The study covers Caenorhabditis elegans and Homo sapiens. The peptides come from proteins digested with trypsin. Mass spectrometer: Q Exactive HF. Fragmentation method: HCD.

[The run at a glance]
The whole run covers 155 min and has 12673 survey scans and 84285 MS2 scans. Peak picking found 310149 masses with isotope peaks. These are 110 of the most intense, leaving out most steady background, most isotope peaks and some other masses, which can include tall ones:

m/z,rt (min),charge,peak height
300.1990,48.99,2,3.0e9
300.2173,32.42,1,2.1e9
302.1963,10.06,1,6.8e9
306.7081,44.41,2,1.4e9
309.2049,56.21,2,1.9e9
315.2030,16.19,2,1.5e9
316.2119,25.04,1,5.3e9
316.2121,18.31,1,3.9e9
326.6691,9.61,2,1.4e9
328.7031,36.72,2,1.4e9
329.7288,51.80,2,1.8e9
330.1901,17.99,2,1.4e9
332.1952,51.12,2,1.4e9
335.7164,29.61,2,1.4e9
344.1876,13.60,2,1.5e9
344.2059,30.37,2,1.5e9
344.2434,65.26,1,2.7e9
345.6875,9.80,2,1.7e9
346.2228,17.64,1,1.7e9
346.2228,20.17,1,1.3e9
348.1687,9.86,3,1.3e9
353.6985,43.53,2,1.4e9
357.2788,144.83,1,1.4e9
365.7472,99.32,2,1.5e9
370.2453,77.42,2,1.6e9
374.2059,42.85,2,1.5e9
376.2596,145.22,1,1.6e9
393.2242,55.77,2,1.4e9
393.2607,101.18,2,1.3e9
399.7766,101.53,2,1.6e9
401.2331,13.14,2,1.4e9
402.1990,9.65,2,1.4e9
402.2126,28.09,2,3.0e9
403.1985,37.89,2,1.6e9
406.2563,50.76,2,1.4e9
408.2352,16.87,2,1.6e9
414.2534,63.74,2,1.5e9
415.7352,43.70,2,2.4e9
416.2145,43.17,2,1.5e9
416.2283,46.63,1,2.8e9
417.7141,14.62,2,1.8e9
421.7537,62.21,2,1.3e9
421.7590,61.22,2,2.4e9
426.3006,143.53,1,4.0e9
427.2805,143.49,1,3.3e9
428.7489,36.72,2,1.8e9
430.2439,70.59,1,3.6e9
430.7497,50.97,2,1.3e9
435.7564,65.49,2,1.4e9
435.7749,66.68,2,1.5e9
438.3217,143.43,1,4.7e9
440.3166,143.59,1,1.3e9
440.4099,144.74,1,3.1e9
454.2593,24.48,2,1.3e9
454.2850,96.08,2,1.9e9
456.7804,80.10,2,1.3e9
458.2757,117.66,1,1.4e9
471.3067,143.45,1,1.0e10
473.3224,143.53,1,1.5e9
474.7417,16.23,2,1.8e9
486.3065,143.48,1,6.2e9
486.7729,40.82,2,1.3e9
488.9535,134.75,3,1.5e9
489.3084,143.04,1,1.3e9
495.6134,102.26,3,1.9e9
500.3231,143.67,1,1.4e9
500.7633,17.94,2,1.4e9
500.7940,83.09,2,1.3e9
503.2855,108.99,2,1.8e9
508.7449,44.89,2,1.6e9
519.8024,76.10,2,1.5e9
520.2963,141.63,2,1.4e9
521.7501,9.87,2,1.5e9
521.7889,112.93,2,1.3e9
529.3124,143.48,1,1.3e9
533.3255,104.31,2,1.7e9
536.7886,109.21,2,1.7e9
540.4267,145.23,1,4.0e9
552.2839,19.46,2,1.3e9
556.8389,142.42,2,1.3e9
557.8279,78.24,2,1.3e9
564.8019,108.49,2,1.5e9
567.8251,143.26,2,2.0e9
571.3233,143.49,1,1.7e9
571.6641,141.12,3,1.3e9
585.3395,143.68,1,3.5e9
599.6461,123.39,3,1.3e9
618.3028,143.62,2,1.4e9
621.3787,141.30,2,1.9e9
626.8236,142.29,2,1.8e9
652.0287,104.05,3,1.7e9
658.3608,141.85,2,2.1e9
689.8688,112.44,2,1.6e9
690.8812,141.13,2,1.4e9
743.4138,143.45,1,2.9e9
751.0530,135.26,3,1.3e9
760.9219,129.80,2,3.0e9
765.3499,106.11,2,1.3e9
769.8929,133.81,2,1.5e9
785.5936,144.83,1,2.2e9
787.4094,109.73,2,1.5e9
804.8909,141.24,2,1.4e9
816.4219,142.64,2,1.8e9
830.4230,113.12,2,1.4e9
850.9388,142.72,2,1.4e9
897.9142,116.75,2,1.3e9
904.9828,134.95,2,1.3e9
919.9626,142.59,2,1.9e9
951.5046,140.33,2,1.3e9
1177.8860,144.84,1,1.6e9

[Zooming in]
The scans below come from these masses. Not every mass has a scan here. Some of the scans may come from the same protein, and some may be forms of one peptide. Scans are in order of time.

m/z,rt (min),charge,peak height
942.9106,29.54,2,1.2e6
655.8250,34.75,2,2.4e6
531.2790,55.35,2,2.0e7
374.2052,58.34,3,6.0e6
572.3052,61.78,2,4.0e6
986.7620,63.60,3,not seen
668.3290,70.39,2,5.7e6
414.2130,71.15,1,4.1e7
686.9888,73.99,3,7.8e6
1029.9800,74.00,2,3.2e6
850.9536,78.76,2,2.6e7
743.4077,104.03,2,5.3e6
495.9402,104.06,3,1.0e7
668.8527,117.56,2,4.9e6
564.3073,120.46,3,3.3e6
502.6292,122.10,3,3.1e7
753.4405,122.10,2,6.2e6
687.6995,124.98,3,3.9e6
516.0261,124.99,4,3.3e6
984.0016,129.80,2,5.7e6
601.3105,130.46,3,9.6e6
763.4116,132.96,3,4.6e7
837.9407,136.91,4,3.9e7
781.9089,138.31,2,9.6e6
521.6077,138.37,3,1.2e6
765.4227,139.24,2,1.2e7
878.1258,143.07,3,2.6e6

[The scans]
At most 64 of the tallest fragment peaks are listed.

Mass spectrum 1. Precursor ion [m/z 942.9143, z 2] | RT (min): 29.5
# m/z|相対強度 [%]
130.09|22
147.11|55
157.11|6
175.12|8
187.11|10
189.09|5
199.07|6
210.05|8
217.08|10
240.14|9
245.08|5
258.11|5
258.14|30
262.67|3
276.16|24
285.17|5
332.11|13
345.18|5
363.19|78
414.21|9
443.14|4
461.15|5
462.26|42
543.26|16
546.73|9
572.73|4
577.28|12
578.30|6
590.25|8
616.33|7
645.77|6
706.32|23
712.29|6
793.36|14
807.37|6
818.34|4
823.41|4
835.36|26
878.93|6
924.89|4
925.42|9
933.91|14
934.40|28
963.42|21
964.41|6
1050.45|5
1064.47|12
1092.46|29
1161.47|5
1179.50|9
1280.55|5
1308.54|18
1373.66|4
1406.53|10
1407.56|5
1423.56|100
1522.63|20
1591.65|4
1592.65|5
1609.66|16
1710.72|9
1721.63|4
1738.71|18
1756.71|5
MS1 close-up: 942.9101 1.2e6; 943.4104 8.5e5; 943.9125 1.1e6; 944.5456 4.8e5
Annotated peaks:
130.09  y1-17
147.11  y1
187.11  internal-VS
189.09  internal-ES-28
199.07  internal-ES-18
217.08  internal-ES
245.08  internal-ED
258.14  y2-18
276.16  y2
285.17  b2
332.11  internal-SED
345.18  y3-18
363.19  y3
414.21  b3
461.15  internal-ESED
462.26  y4
543.26  b4
546.73  b8^2
577.28  y5
590.25  b9^2
645.77  b10-18^2
706.32  b5
712.29  b11^2
793.36  y7
818.34  b6-17
835.36  b6
933.91  precursor-18^2
934.40  precursor-17^2
963.42  b7
1064.47  a8
1092.46  b8
1161.47  b9-18
1179.50  b9
1280.55  a10
1308.54  b10
1406.53  b11-17
1423.56  b11
1522.63  b12
1591.65  b13-18
1592.65  b13-17
1609.66  b13
1710.72  y14-18
1738.71  b14
Suggested sequence: RQEEYEQESEDVSEK (confidence 0.99)

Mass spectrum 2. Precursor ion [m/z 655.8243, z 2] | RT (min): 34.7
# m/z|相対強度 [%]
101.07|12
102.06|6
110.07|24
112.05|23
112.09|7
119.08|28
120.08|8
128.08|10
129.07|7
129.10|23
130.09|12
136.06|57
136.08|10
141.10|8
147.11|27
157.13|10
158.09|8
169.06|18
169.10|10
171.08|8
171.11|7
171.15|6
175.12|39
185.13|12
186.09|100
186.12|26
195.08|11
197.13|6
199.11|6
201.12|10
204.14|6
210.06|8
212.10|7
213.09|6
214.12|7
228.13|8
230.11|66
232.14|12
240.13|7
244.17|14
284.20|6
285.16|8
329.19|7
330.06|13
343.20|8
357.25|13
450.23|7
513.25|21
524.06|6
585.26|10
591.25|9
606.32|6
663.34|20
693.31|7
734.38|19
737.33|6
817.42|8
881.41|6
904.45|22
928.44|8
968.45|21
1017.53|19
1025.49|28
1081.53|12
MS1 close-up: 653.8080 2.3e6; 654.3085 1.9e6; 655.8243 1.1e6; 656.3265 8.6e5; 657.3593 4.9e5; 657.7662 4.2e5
Annotated peaks:
101.07  imm Q
112.09  imm R-17
158.09  y1-17
175.12  y1
212.10  b2-18
213.09  b2-17
214.12  internal-GGV
230.11  b2
343.20  b3
450.23  y4
606.32  y6
663.34  y7
734.38  y8
817.42  y9-64
881.41  y9
904.45  y10-64
968.45  y10
1017.53  y11-64
1081.53  y11
Suggested sequence: TQLSM(+15.99)AGGVTSSR (confidence 0.99)
Likely co-fragmented peptide: GQVPTLEHDEGK, charge 2, m/z 655.32; its peaks: y1 147.11, b2 186.09, y2 204.14, b3 285.16, y5 585.26, y8 928.44, y9 1025.49

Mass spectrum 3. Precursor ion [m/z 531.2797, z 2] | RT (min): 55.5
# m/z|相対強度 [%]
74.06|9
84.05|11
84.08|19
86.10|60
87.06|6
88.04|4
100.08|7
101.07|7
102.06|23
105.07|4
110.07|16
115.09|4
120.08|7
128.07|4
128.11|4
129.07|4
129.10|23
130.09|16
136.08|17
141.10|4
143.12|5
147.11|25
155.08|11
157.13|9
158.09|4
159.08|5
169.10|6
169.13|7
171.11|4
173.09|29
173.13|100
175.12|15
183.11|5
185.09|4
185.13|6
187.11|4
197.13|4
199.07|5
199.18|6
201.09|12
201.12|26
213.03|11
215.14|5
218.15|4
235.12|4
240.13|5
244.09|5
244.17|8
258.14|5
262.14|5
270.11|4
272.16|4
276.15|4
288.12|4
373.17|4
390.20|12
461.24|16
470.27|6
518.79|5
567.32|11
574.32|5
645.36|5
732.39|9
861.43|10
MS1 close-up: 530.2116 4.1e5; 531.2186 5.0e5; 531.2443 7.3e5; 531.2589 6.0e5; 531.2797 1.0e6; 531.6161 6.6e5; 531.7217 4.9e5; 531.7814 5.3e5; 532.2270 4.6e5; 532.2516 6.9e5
Annotated peaks:
84.05  imm E-18
84.08  imm K-17
86.10  imm L/I
87.06  imm N
102.06  imm E
129.10  y1-18
130.09  y1-17
147.11  y1
157.13  internal-AI-28
159.08  internal-SA
173.13  a2
183.11  b2-18
185.13  internal-AI
201.12  b2
244.09  internal-NE
258.14  y2-18
270.11  internal-ESA-18
272.16  internal-SAI
276.15  y2
288.12  internal-ESA
373.17  y3-17
390.20  y3
461.24  y4
574.32  y5
645.36  y6
732.39  y7
861.43  y8
Suggested sequence: SIESAIANEK (confidence 0.99)

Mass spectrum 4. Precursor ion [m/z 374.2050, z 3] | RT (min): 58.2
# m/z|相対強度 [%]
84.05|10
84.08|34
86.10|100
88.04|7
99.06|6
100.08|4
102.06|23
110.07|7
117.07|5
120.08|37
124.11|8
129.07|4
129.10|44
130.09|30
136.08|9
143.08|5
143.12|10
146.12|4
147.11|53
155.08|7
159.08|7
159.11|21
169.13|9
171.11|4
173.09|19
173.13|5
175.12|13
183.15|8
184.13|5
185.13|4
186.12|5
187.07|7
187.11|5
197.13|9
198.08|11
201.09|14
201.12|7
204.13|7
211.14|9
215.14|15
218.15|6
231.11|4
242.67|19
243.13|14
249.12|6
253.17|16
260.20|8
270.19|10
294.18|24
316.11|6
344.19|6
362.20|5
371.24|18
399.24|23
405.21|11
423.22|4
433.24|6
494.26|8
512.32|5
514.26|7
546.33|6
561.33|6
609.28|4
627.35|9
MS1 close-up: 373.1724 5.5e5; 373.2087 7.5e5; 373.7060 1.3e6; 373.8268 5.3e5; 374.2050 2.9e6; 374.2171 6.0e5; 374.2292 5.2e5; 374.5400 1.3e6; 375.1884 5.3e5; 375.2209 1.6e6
Annotated peaks:
84.05  imm E-18
84.08  imm K-17
86.10  imm L/I
88.04  imm D
102.06  imm E
120.08  imm F
129.10  y1-18
130.09  y1-17
147.11  y1
159.08  internal-DA-28
173.09  internal-AE-28
187.07  internal-DA
201.09  internal-AE
215.14  internal-EL-28
243.13  internal-EL
253.17  b2-17
270.19  b2
294.18  y2
316.11  internal-DAE
371.24  a3
399.24  b3
405.21  y3-18
423.22  y3
494.26  y4
512.32  b4
514.26  internal-RELD
627.35  b5
Suggested sequence: IRELDAEFK (confidence 0.99)

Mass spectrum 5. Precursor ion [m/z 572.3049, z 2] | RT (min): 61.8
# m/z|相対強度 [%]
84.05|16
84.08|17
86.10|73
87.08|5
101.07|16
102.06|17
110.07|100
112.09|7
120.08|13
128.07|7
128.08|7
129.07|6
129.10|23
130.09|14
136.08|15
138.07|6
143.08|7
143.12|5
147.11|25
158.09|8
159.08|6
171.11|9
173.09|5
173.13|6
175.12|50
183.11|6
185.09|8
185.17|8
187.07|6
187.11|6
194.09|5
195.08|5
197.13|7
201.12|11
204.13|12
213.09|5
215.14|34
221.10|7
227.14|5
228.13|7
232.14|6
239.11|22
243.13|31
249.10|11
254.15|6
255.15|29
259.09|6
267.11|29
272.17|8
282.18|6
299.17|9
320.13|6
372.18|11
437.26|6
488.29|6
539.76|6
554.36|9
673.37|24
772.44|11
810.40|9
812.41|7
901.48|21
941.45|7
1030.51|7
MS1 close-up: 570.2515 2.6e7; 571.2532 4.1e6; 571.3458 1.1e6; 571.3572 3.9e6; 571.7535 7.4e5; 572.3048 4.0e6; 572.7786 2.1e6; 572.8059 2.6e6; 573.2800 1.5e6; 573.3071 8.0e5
Annotated peaks:
84.05  imm E-18
86.10  imm L/I
101.07  imm Q
102.06  imm E
112.09  imm R-17
158.09  y1-17
175.12  y1
215.14  a2
243.13  b2
372.18  b3
488.29  y4
673.37  y6
772.44  y7
901.48  y8
1030.51  y9
Suggested sequence: IEEVGQALER (confidence 0.99)

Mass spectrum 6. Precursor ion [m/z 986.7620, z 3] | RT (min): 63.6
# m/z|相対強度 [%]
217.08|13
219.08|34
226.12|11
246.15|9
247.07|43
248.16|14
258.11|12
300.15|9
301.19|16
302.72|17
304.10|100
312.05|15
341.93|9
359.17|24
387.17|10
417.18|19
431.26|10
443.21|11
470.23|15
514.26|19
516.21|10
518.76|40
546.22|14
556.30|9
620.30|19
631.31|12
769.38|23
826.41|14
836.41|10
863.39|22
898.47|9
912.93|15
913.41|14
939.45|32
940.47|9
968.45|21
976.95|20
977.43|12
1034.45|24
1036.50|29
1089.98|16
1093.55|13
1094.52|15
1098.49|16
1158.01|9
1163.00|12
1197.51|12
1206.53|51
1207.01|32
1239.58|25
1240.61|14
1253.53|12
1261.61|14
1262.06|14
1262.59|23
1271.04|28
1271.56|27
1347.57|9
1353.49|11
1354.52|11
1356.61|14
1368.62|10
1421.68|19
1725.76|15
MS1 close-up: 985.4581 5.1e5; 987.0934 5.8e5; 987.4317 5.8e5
Annotated peaks:
217.08  internal-ES
219.08  a2
247.07  b2
248.16  y2
258.11  internal-EQ
300.15  internal-GLE
304.10  b3
417.18  b4
514.26  y4
546.22  b5
620.30  y10^2
863.39  y14^2
898.47  y7
912.93  y15^2
976.95  y16^2
1034.45  y17^2
1089.98  y18-17^2
1098.49  y18^2
1163.00  y19^2
1197.51  y20-18^2
1206.53  y20^2
1239.58  y10
1262.06  y21-18^2
1271.04  y21^2
1347.57  y23-17^2
1368.62  y11
1725.76  y14
Suggested sequence: DMGLESEQDQVNNEEPEDREVHETK with an M+1 precursor (confidence 0.99)

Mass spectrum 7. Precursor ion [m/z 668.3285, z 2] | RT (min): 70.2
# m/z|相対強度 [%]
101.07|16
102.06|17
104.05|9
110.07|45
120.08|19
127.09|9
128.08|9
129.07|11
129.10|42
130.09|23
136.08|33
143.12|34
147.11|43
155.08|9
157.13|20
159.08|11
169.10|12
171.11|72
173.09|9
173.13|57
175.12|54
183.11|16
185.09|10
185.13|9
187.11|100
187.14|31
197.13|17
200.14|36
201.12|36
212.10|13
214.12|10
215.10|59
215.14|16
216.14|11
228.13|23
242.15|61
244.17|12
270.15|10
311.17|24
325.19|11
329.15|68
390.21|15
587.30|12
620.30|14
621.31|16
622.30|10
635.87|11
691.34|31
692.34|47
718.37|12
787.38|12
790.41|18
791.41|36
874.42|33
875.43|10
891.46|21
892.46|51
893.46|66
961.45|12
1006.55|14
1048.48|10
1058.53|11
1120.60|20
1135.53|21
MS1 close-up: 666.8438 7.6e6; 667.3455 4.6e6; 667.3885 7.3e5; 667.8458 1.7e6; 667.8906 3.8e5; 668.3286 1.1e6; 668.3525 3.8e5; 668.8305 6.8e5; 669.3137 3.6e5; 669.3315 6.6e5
Annotated peaks:
102.06  imm E
173.13  a2
175.12  y1
183.11  b2-18
201.12  b2
270.15  b3-18
718.37  y6
961.45  y9
1048.48  y10
1135.53  y11
Suggested sequence: SLSSGGESDILDR (confidence 0.90)

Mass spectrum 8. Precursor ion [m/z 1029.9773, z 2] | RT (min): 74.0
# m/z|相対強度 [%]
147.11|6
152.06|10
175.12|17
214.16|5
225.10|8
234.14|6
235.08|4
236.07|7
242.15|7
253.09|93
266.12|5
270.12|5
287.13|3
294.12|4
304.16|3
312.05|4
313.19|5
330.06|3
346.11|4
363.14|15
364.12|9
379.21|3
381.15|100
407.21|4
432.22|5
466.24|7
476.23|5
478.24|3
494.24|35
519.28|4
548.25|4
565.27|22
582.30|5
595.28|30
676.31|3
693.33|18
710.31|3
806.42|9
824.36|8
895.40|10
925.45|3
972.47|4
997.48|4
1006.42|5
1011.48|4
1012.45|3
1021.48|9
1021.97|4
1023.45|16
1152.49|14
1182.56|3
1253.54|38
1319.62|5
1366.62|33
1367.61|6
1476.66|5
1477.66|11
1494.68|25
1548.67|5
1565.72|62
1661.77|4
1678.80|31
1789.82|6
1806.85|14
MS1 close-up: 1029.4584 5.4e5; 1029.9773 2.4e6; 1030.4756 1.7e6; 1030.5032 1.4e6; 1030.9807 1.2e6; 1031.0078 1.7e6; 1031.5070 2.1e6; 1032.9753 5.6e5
Annotated peaks:
175.12  y1
214.16  internal-QI-28
225.10  a2
235.08  b2-18
242.15  internal-QI
253.09  b2
266.12  internal-HQ
287.13  y2-17
304.16  y2
313.19  internal-QIA
363.14  b3-18
364.12  b3-17
379.21  internal-HQI
381.15  b3
432.22  y3
466.24  a4
476.23  b4-18
494.24  b4
548.25  b5-17
565.27  b5
595.28  y4
693.33  b6
710.31  y5
806.42  b7
824.36  y6
895.40  y7
972.47  y16^2
1006.42  y8-17
1023.45  y8
1152.49  y9
1253.54  y10
1366.62  y11
1476.66  y12-18
1477.66  y12-17
1494.68  y12
1565.72  y13
1661.77  y14-17
1678.80  y14
1806.85  y15
Suggested sequence: DHQIAQLTEQANDYQER (confidence 0.99)

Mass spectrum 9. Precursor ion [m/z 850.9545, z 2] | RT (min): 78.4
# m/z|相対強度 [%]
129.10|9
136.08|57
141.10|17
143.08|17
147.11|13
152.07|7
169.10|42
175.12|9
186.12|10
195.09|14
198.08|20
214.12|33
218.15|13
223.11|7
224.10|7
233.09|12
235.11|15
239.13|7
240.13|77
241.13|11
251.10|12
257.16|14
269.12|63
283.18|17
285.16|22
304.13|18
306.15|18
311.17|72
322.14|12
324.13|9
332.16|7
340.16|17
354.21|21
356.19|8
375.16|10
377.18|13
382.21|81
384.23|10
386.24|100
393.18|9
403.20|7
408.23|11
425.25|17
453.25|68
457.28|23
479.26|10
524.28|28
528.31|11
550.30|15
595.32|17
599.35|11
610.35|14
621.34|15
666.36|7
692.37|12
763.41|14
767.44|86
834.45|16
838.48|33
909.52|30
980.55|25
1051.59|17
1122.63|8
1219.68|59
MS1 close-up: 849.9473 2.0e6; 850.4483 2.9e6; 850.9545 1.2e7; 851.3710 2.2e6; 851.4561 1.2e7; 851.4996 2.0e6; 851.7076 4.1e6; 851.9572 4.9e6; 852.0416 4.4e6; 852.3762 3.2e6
Annotated peaks: none made
Suggested sequence: unassigned

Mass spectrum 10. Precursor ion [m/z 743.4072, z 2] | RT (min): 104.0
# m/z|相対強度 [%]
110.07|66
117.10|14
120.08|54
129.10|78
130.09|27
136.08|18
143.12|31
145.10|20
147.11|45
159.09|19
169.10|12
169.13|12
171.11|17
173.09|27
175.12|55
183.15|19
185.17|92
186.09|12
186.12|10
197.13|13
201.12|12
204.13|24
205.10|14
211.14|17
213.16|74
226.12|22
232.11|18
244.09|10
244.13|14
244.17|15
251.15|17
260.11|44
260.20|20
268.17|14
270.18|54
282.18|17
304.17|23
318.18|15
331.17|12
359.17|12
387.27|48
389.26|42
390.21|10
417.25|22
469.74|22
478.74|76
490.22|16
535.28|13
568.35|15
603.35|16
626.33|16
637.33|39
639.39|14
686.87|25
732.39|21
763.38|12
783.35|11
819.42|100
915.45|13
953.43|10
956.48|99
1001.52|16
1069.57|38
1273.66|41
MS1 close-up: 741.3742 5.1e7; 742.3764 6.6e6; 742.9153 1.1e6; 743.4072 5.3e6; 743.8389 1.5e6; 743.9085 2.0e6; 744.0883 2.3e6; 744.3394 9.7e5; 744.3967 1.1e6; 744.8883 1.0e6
Annotated peaks:
110.07  imm H
120.08  imm F
175.12  y1
185.17  a2
205.10  internal-GF
213.16  b2
251.15  internal-LH
270.18  b3
304.17  internal-VGF
318.18  internal-GFL
387.27  y3
389.26  a4
417.25  b4
469.74  y8-18^2
478.74  y8^2
535.28  y9^2
603.35  y5
637.33  y11^2
686.87  y12^2
732.39  y6
819.42  y7
956.48  y8
1069.57  y9
1273.66  y11
Suggested sequence: IVGFLHSETDLVR (confidence 0.99)

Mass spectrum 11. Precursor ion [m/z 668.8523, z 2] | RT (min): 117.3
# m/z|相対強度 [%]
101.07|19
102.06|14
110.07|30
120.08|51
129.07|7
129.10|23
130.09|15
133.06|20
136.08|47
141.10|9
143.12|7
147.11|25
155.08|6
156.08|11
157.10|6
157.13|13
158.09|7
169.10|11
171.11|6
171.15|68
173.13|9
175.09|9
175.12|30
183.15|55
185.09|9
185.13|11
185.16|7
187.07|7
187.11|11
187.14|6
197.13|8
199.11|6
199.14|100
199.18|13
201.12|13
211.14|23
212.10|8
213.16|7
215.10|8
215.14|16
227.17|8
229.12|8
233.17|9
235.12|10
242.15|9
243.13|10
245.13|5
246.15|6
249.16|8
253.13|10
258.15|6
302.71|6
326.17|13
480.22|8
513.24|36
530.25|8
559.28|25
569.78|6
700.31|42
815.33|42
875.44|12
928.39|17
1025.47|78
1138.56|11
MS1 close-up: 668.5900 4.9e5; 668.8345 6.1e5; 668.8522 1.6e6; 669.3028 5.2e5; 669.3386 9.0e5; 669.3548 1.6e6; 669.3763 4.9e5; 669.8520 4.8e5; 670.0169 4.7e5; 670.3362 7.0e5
Annotated peaks:
136.08  imm Y
158.09  y1-17
171.15  a2
175.12  y1
183.15  internal-LP-28
185.16  internal-VL-28
199.14  b2
201.12  internal-LD-28
211.14  internal-LP
213.16  internal-VL
229.12  internal-LD
326.17  internal-PLD
480.22  y4
513.24  y9^2
569.78  y10^2
700.31  y6
815.33  y7
1025.47  y9
1138.56  y10
Suggested sequence: VVLPLDGYSSMR (confidence 0.99)

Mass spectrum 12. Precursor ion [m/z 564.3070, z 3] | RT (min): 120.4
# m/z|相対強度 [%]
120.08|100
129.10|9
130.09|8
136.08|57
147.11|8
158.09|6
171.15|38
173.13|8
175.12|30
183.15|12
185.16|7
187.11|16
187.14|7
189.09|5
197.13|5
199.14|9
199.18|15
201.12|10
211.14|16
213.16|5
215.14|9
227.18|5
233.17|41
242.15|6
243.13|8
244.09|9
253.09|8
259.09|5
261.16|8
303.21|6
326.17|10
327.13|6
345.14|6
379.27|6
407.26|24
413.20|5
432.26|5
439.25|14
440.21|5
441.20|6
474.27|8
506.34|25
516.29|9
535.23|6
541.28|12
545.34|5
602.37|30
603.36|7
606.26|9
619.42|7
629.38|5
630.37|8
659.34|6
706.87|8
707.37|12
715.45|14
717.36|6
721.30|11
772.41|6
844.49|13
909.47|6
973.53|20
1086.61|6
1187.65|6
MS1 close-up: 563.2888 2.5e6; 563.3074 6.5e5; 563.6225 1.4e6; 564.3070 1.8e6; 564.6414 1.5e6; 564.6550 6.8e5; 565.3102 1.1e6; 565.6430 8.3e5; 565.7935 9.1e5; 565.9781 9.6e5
Annotated peaks:
120.08  imm F
129.10  y1-18
130.09  y1-17
147.11  y1
233.17  a2
261.16  b2
303.21  y2
327.13  internal-QDT-18
345.14  internal-QDT
432.26  y3
545.34  y4
602.37  y5
706.87  y12-18^2
707.37  y12-17^2
715.45  y6
844.49  y7
973.53  y8
1086.61  y9
Suggested sequence: FLQDTIEEIGLERK (confidence 0.99)

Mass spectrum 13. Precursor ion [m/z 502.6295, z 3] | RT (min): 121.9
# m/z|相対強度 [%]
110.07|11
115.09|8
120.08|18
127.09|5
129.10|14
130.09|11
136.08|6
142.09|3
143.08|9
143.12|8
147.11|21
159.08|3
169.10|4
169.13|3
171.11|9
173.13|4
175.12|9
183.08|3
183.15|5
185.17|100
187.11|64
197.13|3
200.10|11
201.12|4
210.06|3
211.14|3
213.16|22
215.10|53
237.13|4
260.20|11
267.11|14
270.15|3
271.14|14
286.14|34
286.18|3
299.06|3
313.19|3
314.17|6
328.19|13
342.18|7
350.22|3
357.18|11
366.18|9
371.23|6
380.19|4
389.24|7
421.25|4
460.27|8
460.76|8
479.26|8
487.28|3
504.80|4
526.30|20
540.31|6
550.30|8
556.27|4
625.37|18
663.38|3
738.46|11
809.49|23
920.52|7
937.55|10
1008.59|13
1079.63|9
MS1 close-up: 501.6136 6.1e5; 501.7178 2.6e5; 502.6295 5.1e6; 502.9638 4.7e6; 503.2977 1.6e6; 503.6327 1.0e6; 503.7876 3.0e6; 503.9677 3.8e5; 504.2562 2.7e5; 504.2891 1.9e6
Annotated peaks:
110.07  imm H
115.09  internal-AA-28
129.10  y1-18
130.09  y1-17
143.08  internal-AA
143.12  internal-VA-28
147.11  y1
171.11  internal-VA
185.17  a2
187.11  internal-VD-28
200.10  internal-AQ
213.16  b2
215.10  internal-VD
237.13  internal-VH
260.20  y2
267.11  internal-HE
271.14  internal-AAQ
286.14  internal-DVA
313.19  y5^2
314.17  internal-VDV
328.19  b3
342.18  internal-AAQA
350.22  internal-IVH
357.18  internal-DVAA
366.18  internal-VHE
371.23  y3-18
380.19  internal-HEL
389.24  y3
421.25  internal-AIVH
460.27  y8-18^2
460.76  y8-17^2
479.26  internal-IVHE
504.80  y9^2
526.30  y4
540.31  y10^2
625.37  y5
738.46  y6
809.49  y7
920.52  y8-17
937.55  y8
1008.59  y9
1079.63  y10
Suggested sequence: LVDVAAQAIVHELK (confidence 0.99)

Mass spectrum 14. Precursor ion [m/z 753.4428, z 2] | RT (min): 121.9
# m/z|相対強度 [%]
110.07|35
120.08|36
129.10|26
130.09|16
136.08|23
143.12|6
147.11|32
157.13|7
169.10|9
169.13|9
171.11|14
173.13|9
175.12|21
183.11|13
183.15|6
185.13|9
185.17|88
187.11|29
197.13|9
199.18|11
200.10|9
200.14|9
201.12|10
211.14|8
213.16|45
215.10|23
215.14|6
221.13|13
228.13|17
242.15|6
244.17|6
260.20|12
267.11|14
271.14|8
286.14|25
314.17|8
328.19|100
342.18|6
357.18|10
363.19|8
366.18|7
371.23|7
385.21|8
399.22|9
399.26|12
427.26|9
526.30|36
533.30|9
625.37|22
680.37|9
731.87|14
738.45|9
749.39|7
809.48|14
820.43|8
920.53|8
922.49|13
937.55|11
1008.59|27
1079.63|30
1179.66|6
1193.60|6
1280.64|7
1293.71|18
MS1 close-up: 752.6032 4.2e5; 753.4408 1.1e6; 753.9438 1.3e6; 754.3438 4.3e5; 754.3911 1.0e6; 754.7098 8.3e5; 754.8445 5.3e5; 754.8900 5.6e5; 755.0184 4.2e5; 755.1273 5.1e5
Same neutral mass as scan 13, at another charge and at about the same time. Shared peaks include that scan's y2, y4, y5, y6, y7, y8, y9 and y10.
Annotated peaks:
110.07  imm H
129.10  y1-18
130.09  y1-17
143.12  internal-VA-28
147.11  y1
157.13  internal-AI-28
171.11  internal-VA
185.13  internal-AI
185.17  a2
187.11  internal-VD-28
200.10  internal-AQ
213.16  b2
215.10  internal-VD
242.15  internal-VAA
260.20  y2
267.11  internal-HE
271.14  internal-AAQ
286.14  internal-DVA
314.17  internal-VDV
328.19  b3
342.18  internal-AAQA
357.18  internal-DVAA
366.18  internal-VHE
371.23  y3-18
385.21  internal-VDVA
399.26  a4
427.26  b4
526.30  y4
625.37  y5
680.37  b7-17
738.45  y6
809.48  y7
920.53  y8-17
937.55  y8
1008.59  y9
1079.63  y10
1293.71  y12
Suggested sequence: LVDVAAQAIVHELK (confidence 0.99)

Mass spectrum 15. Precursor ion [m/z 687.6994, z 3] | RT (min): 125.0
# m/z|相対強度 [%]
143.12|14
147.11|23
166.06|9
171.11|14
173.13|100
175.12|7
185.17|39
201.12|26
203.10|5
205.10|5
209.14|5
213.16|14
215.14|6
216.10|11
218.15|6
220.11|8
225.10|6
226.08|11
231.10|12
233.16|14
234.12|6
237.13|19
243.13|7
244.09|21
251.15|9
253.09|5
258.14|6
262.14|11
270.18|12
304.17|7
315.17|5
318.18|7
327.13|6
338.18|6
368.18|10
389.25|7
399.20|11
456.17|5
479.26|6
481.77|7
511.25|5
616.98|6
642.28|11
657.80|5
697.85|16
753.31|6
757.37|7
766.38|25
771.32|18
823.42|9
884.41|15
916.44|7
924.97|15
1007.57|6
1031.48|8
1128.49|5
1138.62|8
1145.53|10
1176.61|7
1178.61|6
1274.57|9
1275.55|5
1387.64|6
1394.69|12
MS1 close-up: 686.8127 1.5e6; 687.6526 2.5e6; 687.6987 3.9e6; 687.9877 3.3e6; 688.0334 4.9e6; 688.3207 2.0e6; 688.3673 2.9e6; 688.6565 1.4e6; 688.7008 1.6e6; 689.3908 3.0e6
Relative to scan 10, this peptide measures about 575.28 Da heavier. Recurring here: that scan's b2 and b3. Shifted by that mass, divided by the ion's charge: scan 10's y5 to 1178.61 (y10 here), y7 to 1394.69 (y12 here), y8^2 to 766.38 (y13^2 here), y11^2 to 924.97 (y16^2 here).
Annotated peaks:
147.11  y1
185.17  a2
201.12  y2-17
213.16  b2
218.15  y2
270.18  b3
304.17  internal-VGF
315.17  y3-17
318.18  internal-GFL
338.18  internal-LHS
479.26  y4
481.77  y8^2
616.98  y16^3
697.85  y12^2
757.37  y13-18^2
766.38  y13^2
916.44  y16-17^2
924.97  y16^2
1178.61  y10
1394.69  y12
Suggested sequence: IVGFLHSETDLVRDFNAK (confidence 0.99)
Likely co-fragmented peptide: SLNETELENFLENEHDK, charge 3, m/z 687.65; its peaks: y2 262.14, y3 399.20, y5 642.28, y6 771.32, y7 884.41, y8 1031.48, y9 1145.53, y11 1387.64

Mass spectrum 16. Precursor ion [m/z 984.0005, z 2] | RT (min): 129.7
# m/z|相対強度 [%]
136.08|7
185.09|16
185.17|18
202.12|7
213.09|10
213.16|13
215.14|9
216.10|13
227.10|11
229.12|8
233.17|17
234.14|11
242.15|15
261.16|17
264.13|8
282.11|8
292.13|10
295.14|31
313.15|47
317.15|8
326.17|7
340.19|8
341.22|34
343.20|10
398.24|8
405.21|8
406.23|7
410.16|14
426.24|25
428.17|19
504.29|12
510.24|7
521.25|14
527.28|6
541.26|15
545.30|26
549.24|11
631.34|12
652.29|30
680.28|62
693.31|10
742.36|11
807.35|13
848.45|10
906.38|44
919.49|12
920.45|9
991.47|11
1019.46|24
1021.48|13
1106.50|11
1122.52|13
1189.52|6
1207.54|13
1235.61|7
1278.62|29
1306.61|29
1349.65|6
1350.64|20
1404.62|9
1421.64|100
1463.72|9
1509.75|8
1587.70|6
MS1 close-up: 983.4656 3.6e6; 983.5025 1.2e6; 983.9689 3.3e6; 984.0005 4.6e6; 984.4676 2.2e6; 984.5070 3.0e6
Annotated peaks:
136.08  imm Y
185.17  a2
213.16  b2
234.14  y2
341.22  b3
405.21  internal-IQY
406.23  y4
504.29  b4
521.25  y5
693.31  y7
807.35  y8
920.45  y9
1021.48  y10
1122.52  y11
1235.61  y12
1350.64  y13
1463.72  y14
Suggested sequence: VIQYIDLTTLNGDDTASK (confidence 0.99)

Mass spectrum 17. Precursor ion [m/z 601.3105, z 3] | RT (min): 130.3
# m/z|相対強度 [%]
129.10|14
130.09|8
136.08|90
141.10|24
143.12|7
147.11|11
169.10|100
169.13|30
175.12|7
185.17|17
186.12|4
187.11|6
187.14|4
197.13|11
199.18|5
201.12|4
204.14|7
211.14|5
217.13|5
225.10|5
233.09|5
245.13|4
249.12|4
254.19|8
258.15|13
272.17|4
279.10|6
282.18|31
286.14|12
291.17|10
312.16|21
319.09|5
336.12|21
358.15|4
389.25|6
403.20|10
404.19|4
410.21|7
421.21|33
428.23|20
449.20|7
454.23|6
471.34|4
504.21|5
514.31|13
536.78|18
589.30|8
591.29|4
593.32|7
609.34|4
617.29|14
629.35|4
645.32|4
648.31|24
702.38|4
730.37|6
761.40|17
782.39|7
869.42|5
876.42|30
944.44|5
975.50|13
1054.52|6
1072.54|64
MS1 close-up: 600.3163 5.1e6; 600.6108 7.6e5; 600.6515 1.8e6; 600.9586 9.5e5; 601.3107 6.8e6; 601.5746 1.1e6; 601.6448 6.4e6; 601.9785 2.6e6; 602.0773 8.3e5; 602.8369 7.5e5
Annotated peaks: none made
Suggested sequence: unassigned

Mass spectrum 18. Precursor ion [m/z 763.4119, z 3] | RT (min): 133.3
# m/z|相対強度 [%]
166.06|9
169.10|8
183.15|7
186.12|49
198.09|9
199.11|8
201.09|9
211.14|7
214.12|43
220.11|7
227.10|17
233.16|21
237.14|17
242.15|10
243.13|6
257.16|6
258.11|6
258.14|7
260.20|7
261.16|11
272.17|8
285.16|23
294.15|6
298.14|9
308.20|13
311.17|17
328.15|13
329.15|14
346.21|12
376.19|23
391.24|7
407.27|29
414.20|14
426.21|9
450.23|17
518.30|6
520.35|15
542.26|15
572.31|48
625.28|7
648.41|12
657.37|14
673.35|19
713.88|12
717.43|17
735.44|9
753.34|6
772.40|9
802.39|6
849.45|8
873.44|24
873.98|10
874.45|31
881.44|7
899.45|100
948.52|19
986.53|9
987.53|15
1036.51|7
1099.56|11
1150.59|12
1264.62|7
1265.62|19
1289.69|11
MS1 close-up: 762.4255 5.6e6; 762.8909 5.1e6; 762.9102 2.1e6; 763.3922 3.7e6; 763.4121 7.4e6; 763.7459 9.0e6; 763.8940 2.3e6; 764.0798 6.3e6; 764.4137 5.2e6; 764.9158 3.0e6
Annotated peaks:
183.15  internal-PL-28
186.12  a2
199.11  internal-TP
201.09  internal-AE
211.14  internal-PL
214.12  b2
227.10  internal-PE
242.15  internal-LQ
257.16  a3
258.11  internal-EQ
258.14  y2-17
285.16  b3
298.14  internal-PEA
308.20  internal-PPL
328.15  internal-PET
329.15  internal-AEQ
346.21  y3
407.27  internal-PPLV
414.20  b4
450.23  y8^2
520.35  internal-PPLVL
542.26  b5
572.31  y5
648.41  internal-PPLVLQ
673.35  y6
849.45  b8
873.98  y16^2
881.44  y8-18
899.45  y8
948.52  b9
1099.56  y10
Suggested sequence: NVAEQPPLVLQSLPETPEAQK (confidence 0.99)

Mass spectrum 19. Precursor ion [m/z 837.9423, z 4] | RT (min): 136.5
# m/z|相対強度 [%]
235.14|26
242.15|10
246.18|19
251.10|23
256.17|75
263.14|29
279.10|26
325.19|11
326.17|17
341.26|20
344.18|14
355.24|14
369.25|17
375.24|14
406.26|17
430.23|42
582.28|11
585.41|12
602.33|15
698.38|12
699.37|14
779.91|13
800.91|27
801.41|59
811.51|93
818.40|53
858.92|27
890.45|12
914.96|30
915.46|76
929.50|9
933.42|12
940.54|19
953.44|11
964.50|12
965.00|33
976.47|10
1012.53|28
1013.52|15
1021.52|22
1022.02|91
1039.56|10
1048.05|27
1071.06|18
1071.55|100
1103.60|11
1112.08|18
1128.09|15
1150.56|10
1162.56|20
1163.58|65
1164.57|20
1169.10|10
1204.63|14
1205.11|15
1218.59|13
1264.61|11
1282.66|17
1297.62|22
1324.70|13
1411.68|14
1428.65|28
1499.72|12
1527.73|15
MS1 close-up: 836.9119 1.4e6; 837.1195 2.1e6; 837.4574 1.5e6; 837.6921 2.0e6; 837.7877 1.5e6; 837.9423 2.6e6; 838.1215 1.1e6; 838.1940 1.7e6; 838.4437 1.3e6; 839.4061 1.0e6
Annotated peaks:
326.17  b3-18
344.18  b3
406.26  y7^2
585.41  y5
699.37  b6
811.51  y7
940.54  y8
964.50  y26^3
1012.53  y17^2
1048.05  y18^2
1103.60  y9
1112.08  y20^2
1169.10  y21^2
1204.63  y22^2
1324.70  b13
Suggested sequence: ITEIQNLQANGAAAQRPEQPNYEPELLALR with an M+1 precursor (confidence 0.90)

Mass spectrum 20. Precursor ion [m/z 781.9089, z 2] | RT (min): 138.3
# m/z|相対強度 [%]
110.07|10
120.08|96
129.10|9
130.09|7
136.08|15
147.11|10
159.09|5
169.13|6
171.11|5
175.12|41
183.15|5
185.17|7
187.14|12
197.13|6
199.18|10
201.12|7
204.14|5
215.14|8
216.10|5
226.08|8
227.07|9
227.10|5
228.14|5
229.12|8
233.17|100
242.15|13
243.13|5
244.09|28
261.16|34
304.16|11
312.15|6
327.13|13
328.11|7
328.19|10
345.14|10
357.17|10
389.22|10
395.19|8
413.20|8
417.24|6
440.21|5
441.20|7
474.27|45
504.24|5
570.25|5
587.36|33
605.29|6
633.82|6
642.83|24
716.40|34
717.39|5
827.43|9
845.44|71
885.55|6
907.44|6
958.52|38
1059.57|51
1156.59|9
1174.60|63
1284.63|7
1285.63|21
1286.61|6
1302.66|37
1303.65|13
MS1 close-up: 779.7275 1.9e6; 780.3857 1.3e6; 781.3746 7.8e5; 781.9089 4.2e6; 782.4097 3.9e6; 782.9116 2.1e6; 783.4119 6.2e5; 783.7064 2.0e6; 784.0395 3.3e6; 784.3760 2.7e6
Compared with scan 12, this peptide measures about 128.10 Da lighter. Recurring here: that scan's b2. Moved by the same mass: scan 12's y2 to 175.12 (y1 here), y3 to 304.16 (y2 here), y4 to 417.24 (y3 here), y5 to 474.27 (y4 here), y6 to 587.36 (y5 here).
Annotated peaks:
120.08  imm F
171.11  internal-IG
175.12  y1
187.14  internal-TI-28
197.13  internal-TI-18
215.14  internal-TI
216.10  internal-QD-28
233.17  a2
242.15  internal-LQ
243.13  internal-IE
244.09  internal-QD
261.16  b2
304.16  y2
327.13  internal-QDT-18
345.14  internal-QDT
357.17  internal-LQD
389.22  b3
417.24  y3
474.27  y4
504.24  b4
587.36  y5
605.29  b5
642.83  y11-18^2
716.40  y6
827.43  y7-18
845.44  y7
958.52  y8
1059.57  y9
1156.59  y10-18
1174.60  y10
1285.63  y11-17
1302.66  y11
Suggested sequence: FLQDTIEEIGLER (confidence 0.99)

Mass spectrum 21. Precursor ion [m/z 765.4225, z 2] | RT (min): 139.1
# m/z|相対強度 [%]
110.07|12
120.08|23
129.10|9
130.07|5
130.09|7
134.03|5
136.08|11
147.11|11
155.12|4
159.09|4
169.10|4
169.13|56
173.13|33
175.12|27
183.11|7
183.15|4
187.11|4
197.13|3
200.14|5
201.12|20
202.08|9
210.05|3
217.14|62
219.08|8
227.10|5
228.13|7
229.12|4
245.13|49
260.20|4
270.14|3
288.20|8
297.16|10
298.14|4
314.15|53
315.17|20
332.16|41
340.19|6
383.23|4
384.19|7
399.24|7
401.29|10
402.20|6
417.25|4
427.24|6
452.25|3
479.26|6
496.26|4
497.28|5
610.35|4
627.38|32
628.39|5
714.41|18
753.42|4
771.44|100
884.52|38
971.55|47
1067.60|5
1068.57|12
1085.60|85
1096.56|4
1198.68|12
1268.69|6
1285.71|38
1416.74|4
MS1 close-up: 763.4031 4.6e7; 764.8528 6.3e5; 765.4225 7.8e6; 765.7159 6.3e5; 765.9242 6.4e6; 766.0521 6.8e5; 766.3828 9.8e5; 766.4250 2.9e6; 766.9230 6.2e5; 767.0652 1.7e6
Annotated peaks:
173.13  internal-SI-28
175.12  y1
183.11  internal-SI-18
200.14  internal-IN-28
201.12  internal-SI
202.08  internal-NS
217.14  a2
219.08  internal-MS
227.10  internal-PE
228.13  internal-IN
245.13  b2
288.20  y2
297.16  internal-SIN-18
314.15  b3-18
315.17  internal-SIN
332.16  b3
340.19  internal-PEI
401.29  y3
402.20  internal-SINS
427.24  b4-18
610.35  y5-17
627.38  y5
714.41  y6
753.42  y7-18
771.44  y7
884.52  y8
971.55  y9
1068.57  y10-17
1085.60  y10
1198.68  y11
1268.69  y12-17
1285.71  y12
1416.74  y13
Suggested sequence: LMSINSLGSPEILR (confidence 0.99)

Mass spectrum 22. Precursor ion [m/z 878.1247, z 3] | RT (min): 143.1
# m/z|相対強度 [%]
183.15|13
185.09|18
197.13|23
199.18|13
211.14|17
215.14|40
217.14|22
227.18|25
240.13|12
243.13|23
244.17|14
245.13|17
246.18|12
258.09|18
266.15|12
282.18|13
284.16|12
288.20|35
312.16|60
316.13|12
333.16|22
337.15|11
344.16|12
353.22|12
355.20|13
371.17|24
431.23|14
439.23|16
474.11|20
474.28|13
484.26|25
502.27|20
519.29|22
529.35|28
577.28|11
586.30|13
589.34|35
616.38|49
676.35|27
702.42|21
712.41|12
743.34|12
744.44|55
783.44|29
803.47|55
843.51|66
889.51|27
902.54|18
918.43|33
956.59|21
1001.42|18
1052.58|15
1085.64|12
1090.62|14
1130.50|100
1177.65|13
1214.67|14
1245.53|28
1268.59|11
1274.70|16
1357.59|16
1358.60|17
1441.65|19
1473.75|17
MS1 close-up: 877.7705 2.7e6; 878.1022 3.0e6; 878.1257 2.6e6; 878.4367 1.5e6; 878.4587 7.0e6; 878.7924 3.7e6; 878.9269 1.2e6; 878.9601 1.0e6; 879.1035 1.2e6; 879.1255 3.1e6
Annotated peaks:
217.14  a2
245.13  b2
288.20  y2
333.16  internal-FGQ
371.17  internal-PC(+57.02)L
484.26  internal-PC(+57.02)LL
529.35  y5
577.28  b5
616.38  y6
676.35  b6
744.44  y7
843.51  y8
956.59  y9
1085.64  y10
1214.67  y11
1473.75  y14
Suggested sequence: MIFGQVPC(+57.02)LLSGDEEIVQSGAIIR (confidence 0.99)

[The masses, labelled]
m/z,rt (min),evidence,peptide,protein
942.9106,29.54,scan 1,RQEEYEQESEDVSEK,Protein CDV3 homolog (Q20310)
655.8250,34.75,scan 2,TQLSM(+15.99)AGGVTSSR,DUF4476 domain-containing protein (Q8ITY8)
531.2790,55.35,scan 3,SIESAIANEK,letm-1
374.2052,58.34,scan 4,IRELDAEFK,DUF4476 domain-containing protein (Q8ITY8)
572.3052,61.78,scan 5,IEEVGQALER,Protein CDV3 homolog (Q20310)
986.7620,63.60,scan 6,DMGLESEQDQVNNEEPEDREVHETK with an M+1 precursor,Protein CDV3 homolog (Q20310)
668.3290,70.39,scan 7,SLSSGGESDILDR,DUF4476 domain-containing protein (Q8ITY8)
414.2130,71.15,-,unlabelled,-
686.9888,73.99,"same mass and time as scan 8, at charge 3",DHQIAQLTEQANDYQER,DUF4476 domain-containing protein (Q8ITY8)
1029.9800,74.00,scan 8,DHQIAQLTEQANDYQER,DUF4476 domain-containing protein (Q8ITY8)
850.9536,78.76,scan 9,unlabelled,-
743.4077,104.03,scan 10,IVGFLHSETDLVR,DUF4476 domain-containing protein (Q8ITY8)
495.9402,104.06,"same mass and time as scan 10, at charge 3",IVGFLHSETDLVR,DUF4476 domain-containing protein (Q8ITY8)
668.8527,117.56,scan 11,VVLPLDGYSSMR,DUF4476 domain-containing protein (Q8ITY8)
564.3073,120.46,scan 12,FLQDTIEEIGLERK,letm-1
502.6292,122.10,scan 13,LVDVAAQAIVHELK,letm-1
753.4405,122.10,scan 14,LVDVAAQAIVHELK,letm-1
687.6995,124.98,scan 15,IVGFLHSETDLVRDFNAK,DUF4476 domain-containing protein (Q8ITY8)
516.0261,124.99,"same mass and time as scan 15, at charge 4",IVGFLHSETDLVRDFNAK,DUF4476 domain-containing protein (Q8ITY8)
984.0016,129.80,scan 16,VIQYIDLTTLNGDDTASK,F09E5.3
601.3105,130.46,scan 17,unlabelled,-
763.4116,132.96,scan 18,NVAEQPPLVLQSLPETPEAQK,DUF4476 domain-containing protein (Q8ITY8)
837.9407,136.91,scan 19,ITEIQNLQANGAAAQRPEQPNYEPELLALR with an M+1 precursor,DUF4476 domain-containing protein (Q8ITY8)
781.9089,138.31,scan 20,FLQDTIEEIGLER,letm-1
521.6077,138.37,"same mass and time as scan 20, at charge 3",FLQDTIEEIGLER,letm-1
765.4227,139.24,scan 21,LMSINSLGSPEILR,letm-1
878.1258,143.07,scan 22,MIFGQVPC(+57.02)LLSGDEEIVQSGAIIR,gst-1

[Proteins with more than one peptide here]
- Scans 1, 5 and 6: 3 peptides of Protein CDV3 homolog (CELE_F42A10.5, Q20310). These scans cover residues 23-32, 36-50 and 83-107 of its 272 residues.
- Scans 2, 4, 7, 8, 10, 11, 15, 18 and 19: 9 peptides of DUF4476 domain-containing protein (CELE_R148.3, Q8ITY8). These scans cover residues 136-153, 248-268, 531-543, 564-593, 628-644, 913-921, 950-962 and 987-998 of its 1130 residues.
- Scans 3, 12, 13, 14, 20 and 21: 5 peptides of Mitochondrial proton/calcium exchanger protein (letm-1, Q9XVM0). These scans cover residues 201-214, 272-285, 412-421 and 452-465 of its 784 residues.